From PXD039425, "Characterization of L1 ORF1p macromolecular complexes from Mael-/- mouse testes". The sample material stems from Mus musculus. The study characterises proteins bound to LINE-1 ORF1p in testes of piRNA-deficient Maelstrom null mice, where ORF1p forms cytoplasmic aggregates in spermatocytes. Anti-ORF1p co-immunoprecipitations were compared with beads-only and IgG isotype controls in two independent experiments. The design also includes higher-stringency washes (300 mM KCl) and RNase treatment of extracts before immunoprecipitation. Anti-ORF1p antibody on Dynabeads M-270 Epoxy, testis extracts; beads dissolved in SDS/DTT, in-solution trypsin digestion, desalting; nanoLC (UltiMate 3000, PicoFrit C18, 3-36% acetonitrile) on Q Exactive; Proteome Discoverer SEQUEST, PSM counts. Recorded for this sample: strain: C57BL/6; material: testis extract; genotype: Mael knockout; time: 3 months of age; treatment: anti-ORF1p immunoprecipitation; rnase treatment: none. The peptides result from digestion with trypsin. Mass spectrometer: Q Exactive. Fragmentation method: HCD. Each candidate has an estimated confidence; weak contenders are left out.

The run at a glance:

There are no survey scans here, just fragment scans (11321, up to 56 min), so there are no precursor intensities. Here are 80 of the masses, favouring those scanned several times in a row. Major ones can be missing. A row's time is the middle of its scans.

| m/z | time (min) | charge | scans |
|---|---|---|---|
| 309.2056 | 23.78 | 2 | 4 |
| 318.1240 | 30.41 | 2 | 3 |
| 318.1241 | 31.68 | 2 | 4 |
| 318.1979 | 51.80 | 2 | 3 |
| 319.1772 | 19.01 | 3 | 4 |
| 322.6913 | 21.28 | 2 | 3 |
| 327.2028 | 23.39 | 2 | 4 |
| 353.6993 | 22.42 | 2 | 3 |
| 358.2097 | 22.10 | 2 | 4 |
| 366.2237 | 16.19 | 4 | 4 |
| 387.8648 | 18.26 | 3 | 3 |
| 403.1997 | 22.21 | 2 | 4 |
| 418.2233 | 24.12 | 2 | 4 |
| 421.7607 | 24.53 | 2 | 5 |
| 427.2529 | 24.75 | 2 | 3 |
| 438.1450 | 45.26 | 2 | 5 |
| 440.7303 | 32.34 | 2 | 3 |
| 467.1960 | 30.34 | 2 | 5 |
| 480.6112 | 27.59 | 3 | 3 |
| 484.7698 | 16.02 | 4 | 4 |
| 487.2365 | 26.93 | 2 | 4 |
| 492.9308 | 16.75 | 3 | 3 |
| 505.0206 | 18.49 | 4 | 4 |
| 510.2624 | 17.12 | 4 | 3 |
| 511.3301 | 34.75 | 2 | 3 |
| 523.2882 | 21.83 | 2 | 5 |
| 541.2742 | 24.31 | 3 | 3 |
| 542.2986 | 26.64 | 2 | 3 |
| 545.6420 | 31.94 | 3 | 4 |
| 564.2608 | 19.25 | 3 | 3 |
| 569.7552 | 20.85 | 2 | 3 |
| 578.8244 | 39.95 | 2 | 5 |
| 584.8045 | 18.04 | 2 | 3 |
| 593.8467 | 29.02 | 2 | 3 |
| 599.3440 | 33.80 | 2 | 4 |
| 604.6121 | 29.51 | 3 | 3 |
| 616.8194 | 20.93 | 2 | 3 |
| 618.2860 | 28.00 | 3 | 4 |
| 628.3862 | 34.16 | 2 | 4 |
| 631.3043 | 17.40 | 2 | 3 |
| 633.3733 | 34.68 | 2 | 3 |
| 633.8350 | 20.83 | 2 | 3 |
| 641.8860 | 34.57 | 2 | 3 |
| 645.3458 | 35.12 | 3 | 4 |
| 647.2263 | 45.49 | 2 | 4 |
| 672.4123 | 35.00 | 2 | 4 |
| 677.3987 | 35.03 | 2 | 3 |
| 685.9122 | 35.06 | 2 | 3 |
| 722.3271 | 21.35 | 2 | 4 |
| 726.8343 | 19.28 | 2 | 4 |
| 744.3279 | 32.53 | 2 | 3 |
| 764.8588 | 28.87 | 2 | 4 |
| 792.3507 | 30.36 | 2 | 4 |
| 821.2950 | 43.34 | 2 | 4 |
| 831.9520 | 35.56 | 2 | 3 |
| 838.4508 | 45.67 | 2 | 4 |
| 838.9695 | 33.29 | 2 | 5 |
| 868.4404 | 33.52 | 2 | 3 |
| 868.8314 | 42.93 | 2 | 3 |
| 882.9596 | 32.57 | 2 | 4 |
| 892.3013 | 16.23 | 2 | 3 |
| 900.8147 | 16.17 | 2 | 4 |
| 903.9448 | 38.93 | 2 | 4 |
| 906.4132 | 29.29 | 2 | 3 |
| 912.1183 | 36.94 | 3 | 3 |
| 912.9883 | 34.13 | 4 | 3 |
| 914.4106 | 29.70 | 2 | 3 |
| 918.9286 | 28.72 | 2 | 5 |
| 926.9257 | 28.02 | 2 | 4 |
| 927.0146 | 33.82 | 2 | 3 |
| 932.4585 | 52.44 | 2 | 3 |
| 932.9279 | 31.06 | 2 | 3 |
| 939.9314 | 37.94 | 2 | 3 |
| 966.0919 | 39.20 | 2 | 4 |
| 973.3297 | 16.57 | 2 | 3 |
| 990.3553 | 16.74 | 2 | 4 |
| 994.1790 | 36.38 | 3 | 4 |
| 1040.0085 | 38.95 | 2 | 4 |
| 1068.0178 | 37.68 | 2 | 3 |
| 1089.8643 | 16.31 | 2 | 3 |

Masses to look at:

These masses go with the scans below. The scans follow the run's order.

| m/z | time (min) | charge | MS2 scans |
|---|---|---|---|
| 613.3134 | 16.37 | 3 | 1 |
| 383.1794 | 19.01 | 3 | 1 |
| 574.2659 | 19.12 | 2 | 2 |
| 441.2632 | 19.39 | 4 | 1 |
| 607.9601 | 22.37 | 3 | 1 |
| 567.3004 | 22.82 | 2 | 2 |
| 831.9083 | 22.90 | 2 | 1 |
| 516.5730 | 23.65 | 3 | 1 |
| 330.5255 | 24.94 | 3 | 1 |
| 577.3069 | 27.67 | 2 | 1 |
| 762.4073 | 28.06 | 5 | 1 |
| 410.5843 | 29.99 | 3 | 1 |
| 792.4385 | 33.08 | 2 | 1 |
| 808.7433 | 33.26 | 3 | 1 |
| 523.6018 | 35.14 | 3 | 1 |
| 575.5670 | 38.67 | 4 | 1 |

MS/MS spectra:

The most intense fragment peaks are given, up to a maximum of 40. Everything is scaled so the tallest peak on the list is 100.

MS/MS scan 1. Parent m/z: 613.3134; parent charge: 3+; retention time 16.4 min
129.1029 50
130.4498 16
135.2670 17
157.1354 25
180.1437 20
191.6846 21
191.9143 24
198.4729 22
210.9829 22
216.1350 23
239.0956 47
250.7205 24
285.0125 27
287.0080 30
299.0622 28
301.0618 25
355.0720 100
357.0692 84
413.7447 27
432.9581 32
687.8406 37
Identified fragments: none
Suggested sequence: not identified

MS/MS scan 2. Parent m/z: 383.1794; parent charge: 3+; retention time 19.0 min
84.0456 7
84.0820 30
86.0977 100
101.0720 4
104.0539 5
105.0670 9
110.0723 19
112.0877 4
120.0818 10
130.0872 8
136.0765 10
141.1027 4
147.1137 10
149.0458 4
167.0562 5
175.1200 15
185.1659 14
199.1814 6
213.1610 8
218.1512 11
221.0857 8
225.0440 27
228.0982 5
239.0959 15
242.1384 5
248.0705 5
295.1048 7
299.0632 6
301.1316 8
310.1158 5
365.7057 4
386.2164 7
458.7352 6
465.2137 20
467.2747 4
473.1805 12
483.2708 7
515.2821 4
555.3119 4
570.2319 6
Identified fragments:
  147.1137 y(1) +K
  218.1512 y(2) +A
  465.2137 y(4) +SC[+57.0215]
  301.1316 b(2) +YH
  473.1805 b(4) +GD
  570.2319 b(5) +P
  130.0872 y(1)-NH3
  248.0705 int. SC[+57.0215]
  310.1158 int. HGD
  84.0820 imm(K-NH3)
  86.0977 imm(L/I)
  110.0723 imm(H)
  136.0765 imm(Y)
Suggested sequence: YHGDPISC[+57.0215]AK, probability 99%

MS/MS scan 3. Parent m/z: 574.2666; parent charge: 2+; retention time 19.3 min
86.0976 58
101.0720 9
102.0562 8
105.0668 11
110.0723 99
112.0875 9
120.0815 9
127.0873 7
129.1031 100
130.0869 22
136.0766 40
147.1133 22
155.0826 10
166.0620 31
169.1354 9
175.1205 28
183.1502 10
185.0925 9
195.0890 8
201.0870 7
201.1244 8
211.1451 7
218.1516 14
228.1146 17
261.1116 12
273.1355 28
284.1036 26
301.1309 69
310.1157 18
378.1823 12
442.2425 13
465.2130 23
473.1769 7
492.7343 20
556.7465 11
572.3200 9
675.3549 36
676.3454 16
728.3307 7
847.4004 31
The same neutral mass as scan 2, at another charge and at about the same time. The peaks in common include scan 2's b(2), b(4), y(1), y(2) and y(4).
Identified fragments:
  147.1133 y(1) +K
  218.1516 y(2) +A
  378.1823 y(3) +C[+57.0215]
  465.2130 y(4) +S
  675.3549 y(6) +PI
  847.4004 y(8) +GD
  492.7343 y(9)^2 +H
  301.1309 b(2) +YH
  473.1769 b(4) +GD
  129.1031 y(1)-H2O
  130.0869 y(1)-NH3
  201.1244 y(2)-NH3
  273.1355 a(2)
  183.1502 int. PI-CO
  195.0890 int. HG
  211.1451 int. PI
  310.1157 int. HGD
  86.0976 imm(L/I)
  110.0723 imm(H)
  136.0766 imm(Y)
Suggested sequence: YHGDPISC[+57.0215]AK, probability 99%

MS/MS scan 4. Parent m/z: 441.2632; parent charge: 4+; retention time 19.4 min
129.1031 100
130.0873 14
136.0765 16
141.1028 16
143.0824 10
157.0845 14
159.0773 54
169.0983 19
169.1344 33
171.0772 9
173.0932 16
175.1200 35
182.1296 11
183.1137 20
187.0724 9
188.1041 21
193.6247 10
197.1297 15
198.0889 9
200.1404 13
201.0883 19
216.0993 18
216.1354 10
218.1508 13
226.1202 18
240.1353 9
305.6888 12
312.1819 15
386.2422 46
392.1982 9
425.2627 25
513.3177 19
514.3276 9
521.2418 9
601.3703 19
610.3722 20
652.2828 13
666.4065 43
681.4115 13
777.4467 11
Identified fragments:
  218.1508 y(2) +AK
  386.2422 y(4) +PA
  193.6247 y(4)^2
  601.3703 y(6) +SK
  187.0724 b(2) +DA
  129.1031 y(1)-H2O
  130.0873 y(1)-NH3
  200.1404 y(2)-H2O
  159.0773 a(2)
  226.1202 int. PAG
  240.1353 int. PAA
Suggested sequence: DAPVKKPAGPSISKPAAK, probability 90%

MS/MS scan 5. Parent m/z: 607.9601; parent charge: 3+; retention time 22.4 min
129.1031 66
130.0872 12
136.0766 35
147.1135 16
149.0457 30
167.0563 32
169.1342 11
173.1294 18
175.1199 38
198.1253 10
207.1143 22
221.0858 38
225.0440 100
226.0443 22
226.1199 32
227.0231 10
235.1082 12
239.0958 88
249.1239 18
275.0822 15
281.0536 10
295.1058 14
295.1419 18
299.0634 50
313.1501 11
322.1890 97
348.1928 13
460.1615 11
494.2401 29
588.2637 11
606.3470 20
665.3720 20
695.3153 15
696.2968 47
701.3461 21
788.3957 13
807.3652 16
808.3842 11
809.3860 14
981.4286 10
Identified fragments:
  175.1199 y(1) +R
  322.1890 y(2) +F
  494.2401 y(4) +GD
  696.2968 y(6) +SN[+0.9840]
  809.3860 y(7) +L
  701.3461 b(6)
  295.1419 int. PQS-H2O
  313.1501 int. PQS
  460.1615 int. NC[+57.0215]GQ
Suggested sequence: IKNC[+57.0215]GQPQSLSN[+0.9840]GDFR, probability 85%

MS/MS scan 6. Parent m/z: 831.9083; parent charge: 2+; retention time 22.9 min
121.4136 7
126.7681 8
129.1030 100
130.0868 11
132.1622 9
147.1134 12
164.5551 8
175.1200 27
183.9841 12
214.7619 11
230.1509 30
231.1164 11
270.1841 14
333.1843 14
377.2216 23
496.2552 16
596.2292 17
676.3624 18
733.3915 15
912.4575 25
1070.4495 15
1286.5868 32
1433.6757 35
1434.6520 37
Identified fragments:
  175.1200 y(1) +R
  333.1843 y(3) +SA
  496.2552 y(4) +Y
  912.4575 y(8)
  1286.5868 y(12)
  1433.6757 y(13) +F
  230.1509 b(2) +TK
  377.2216 b(3) +F
Suggested sequence: TKFTGTDSSIEYSAR, probability 90%

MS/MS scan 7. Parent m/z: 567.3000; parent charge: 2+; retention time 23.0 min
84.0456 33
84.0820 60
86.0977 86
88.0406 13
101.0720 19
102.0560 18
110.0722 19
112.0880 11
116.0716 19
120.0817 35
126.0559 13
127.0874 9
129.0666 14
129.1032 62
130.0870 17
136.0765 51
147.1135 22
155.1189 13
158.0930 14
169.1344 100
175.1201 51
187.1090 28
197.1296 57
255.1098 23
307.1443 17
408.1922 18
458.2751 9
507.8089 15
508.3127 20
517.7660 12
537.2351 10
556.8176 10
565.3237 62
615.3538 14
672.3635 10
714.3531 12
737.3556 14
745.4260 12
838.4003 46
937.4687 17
Identified fragments:
  147.1135 y(1) +K
  307.1443 y(2) +C[+57.0215]
  408.1922 y(3) +T
  537.2351 y(4) +E
  737.3556 y(6) +SL
  838.4003 y(7) +T
  937.4687 y(8) +V
  517.7660 y(9)^2 +P
  197.1296 b(2) +VP
  129.1032 y(1)-H2O
  130.0870 y(1)-NH3
  169.1344 a(2)
  84.0456 imm(E-H2O)
  84.0820 imm(K-NH3)
  86.0977 imm(L/I)
  102.0560 imm(E)
Suggested sequence: VPVTSLETC[+57.0215]K, probability 99%

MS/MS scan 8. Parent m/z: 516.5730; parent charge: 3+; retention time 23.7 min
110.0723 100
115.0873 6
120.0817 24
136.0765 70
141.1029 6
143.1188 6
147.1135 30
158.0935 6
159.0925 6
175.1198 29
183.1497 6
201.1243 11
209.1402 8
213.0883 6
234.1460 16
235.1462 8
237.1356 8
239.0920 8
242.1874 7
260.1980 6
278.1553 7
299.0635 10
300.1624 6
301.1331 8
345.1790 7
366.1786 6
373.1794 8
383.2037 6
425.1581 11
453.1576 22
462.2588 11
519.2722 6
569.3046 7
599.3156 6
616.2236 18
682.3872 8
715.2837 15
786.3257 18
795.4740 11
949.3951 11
Identified fragments:
  147.1135 y(1) +K
  234.1460 y(2) +S
  462.2588 y(4) +VE
  599.3156 y(5) +H
  300.1624 y(5)^2
  453.1576 b(4)
  616.2236 b(5) +Y
  715.2837 b(6) +V
  786.3257 b(7) +A
  949.3951 b(8) +Y
  345.1790 y(3)-H2O
  373.1794 y(6)-NH3^2
  209.1402 int. HV-CO
  237.1356 int. HV
  301.1331 int. HY
  366.1786 int. HVE
  110.0723 imm(H)
  136.0765 imm(Y)
Suggested sequence: C[+39.9949]TAHYVAYHVESK, probability 70%

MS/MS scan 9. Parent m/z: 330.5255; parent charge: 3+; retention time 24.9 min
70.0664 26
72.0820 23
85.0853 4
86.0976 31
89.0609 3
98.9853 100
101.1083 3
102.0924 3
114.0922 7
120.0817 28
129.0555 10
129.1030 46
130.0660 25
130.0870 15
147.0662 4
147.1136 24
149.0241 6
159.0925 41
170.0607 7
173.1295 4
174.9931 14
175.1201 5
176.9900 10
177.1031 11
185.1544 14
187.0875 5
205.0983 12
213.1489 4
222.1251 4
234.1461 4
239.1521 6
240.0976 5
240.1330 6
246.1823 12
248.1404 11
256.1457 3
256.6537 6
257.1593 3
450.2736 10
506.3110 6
Identified fragments:
  147.1136 y(1) +K
  246.1823 y(2) +V
  450.2736 y(4) +GF
  257.1593 b(2) +KQ
  129.1030 y(1)-H2O
  130.0870 y(1)-NH3
  239.1521 b(2)-H2O
  240.1330 b(2)-NH3
  101.1083 a(1)
  70.0664 imm(P)
  72.0820 imm(V)
  120.0817 imm(F)
  159.0925 imm(W)
Suggested sequence: KQPWGFVK, probability 98%

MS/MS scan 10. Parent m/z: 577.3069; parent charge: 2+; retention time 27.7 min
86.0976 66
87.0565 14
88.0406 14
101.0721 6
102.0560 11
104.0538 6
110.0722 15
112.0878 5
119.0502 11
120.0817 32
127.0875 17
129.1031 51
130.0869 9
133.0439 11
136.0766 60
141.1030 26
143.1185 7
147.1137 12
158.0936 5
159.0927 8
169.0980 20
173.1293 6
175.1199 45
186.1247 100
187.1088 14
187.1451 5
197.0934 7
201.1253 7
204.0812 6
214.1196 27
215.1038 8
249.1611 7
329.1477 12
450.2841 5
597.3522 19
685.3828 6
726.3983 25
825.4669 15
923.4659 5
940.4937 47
Identified fragments:
  175.1199 y(1) +R
  450.2841 y(3) +FK
  597.3522 y(4) +F
  726.3983 y(5) +E
  825.4669 y(6) +V
  940.4937 y(7) +D
  214.1196 b(2) +NV
  329.1477 b(3) +D
  158.0936 y(1)-NH3
  923.4659 y(7)-NH3
  197.0934 b(2)-NH3
  87.0565 a(1)
  186.1247 a(2)
  187.1088 int. VD-CO
  215.1038 int. VD
  88.0406 imm(D)
  102.0560 imm(E)
  112.0878 imm(R-NH3)
  120.0817 imm(F)
Suggested sequence: NVDVEFFKR, probability 99%

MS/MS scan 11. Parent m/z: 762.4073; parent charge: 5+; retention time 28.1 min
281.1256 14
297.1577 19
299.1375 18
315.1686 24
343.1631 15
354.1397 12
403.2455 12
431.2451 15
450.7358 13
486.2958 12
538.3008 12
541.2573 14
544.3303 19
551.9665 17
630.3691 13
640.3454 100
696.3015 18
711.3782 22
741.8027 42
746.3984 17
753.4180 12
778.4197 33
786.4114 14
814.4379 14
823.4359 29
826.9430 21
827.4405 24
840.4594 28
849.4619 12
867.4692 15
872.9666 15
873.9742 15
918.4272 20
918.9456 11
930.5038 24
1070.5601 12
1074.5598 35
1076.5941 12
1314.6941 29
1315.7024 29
Identified fragments:
  640.3454 y(6)
  753.4180 y(7) +L
  840.4594 y(8) +S
  1074.5598 y(10) +PH
  778.4197 y(15)^2
  826.9430 y(16)^2 +P
  343.1631 b(4)
  1314.6941 b(14)
  823.4359 b(17)^2 +PPH
  872.9666 b(18)^2 +V
  746.3984 b(16)-NH3^2
  814.4379 b(17)-H2O^2
  315.1686 a(4)
  281.1256 int. PNS-H2O
  299.1375 int. PNS
  827.4405 y(16)^2 isotope
  1315.7024 b(14) isotope
Suggested sequence: GDGLVAPRPGSVAHPPHVIPNSPPSTPVPHSLPPSPSR, probability 90%

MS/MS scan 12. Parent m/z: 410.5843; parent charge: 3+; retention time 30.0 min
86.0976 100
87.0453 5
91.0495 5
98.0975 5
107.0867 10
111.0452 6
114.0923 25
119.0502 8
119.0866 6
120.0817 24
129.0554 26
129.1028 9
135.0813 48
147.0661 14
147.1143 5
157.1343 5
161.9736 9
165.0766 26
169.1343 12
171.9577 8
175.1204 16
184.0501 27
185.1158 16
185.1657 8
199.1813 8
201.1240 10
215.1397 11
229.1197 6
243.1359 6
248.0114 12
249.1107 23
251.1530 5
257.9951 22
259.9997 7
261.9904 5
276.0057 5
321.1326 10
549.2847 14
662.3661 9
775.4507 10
Identified fragments:
  175.1204 y(1) +R
  549.2847 y(4) +MKD
  662.3661 y(5) +L
  775.4507 y(6) +L
  185.1657 a(2)
  86.0976 imm(L/I)
Suggested sequence: IVEILLMKDR, probability 90%

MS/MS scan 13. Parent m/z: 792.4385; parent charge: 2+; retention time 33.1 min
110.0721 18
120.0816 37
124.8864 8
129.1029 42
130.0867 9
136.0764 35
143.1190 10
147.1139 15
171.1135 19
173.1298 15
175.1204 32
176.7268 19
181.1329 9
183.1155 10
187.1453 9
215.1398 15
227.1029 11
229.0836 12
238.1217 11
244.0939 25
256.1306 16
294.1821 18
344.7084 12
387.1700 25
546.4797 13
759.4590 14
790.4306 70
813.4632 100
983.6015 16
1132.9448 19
Identified fragments: none
Suggested sequence: not identified

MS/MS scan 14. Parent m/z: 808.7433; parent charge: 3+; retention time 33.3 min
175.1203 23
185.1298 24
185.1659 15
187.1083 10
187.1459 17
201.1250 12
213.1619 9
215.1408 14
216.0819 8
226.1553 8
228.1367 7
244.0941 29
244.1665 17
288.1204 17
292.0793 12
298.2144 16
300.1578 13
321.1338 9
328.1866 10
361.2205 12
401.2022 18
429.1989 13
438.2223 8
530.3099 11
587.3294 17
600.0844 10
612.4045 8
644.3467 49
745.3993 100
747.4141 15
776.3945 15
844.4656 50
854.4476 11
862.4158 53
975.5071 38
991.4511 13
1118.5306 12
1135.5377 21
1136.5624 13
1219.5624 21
Identified fragments:
  175.1203 y(1) +R
  530.3099 y(5)
  587.3294 y(6) +G
  644.3467 y(7) +G
  745.3993 y(8) +T
  844.4656 y(9) +V
  975.5071 y(10) +M
  1135.5377 y(11) +C[+57.0215]
  215.1408 b(2) +IT
  401.2022 b(4) +DA
  187.1459 a(2)
  185.1298 int. AI
  201.1250 int. VT
  228.1367 int. NL
  288.1204 int. TDA
  292.0793 int. C[+57.0215]M
  300.1578 int. DAI
Suggested sequence: ITDAIKFDTGNLC[+57.0215]MVTGGANLGR, probability 90%

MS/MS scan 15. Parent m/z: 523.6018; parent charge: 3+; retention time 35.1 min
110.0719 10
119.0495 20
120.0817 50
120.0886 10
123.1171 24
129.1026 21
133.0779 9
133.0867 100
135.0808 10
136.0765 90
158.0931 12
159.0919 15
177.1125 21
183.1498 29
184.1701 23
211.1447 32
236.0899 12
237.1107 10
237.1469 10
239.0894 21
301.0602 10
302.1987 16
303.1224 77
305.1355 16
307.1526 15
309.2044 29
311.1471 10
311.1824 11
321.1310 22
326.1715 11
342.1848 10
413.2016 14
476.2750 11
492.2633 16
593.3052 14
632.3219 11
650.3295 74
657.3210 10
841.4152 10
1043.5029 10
Identified fragments:
  492.2633 y(4)
  593.3052 y(5) +T
  650.3295 y(6) +G
  1043.5029 y(9) +MYV
  413.2016 b(4)
  657.3210 b(6) +LM
  158.0931 y(1)-NH3
  632.3219 y(6)-H2O
  326.1715 int. DPL
  342.1848 int. PLM
  136.0765 imm(Y)
Suggested sequence: ISDPLMYVGTMSVR, probability 90%

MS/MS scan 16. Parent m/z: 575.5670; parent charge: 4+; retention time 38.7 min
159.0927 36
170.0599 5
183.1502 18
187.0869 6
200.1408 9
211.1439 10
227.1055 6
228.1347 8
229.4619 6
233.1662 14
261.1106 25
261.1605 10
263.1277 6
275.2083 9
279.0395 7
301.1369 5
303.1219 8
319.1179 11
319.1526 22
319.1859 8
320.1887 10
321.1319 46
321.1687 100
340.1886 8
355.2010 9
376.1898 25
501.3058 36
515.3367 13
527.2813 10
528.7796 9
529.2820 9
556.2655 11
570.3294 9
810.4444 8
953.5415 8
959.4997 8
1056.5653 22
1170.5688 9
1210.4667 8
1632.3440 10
Identified fragments:
  275.2083 y(2) +KK
  501.3058 y(4) +PE
  959.4997 y(8)
  1056.5653 y(9) +P
  528.7796 y(9)^2
  200.1408 b(2) +AK
  570.3294 b(6)
  340.1886 int. PLE
  355.2010 int. PEK
  556.2655 int. PLETD
  159.0927 imm(W)
  529.2820 y(9)^2 isotope
Suggested sequence: AKAEGLWNLFLPLETDPEKK, probability 90%

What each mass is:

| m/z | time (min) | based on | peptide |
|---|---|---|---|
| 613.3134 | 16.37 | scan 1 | no label |
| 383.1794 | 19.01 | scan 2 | YHGDPISC[+57.0215]AK |
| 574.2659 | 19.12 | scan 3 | YHGDPISC[+57.0215]AK |
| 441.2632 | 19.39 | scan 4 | DAPVKKPAGPSISKPAAK |
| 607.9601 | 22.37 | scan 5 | IKNC[+57.0215]GQPQSLSN[+0.9840]GDFR |
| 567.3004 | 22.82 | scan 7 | VPVTSLETC[+57.0215]K |
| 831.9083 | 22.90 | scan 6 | TKFTGTDSSIEYSAR |
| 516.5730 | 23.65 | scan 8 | C[+39.9949]TAHYVAYHVESK (uncertain) |
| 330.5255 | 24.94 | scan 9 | KQPWGFVK |
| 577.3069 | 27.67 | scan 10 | NVDVEFFKR |
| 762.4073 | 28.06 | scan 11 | GDGLVAPRPGSVAHPPHVIPNSPPSTPVPHSLPPSPSR |
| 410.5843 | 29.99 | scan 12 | IVEILLMKDR |
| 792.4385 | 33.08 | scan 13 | no label |
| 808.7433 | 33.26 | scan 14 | ITDAIKFDTGNLC[+57.0215]MVTGGANLGR |
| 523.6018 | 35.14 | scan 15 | ISDPLMYVGTMSVR |
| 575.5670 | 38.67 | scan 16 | AKAEGLWNLFLPLETDPEKK |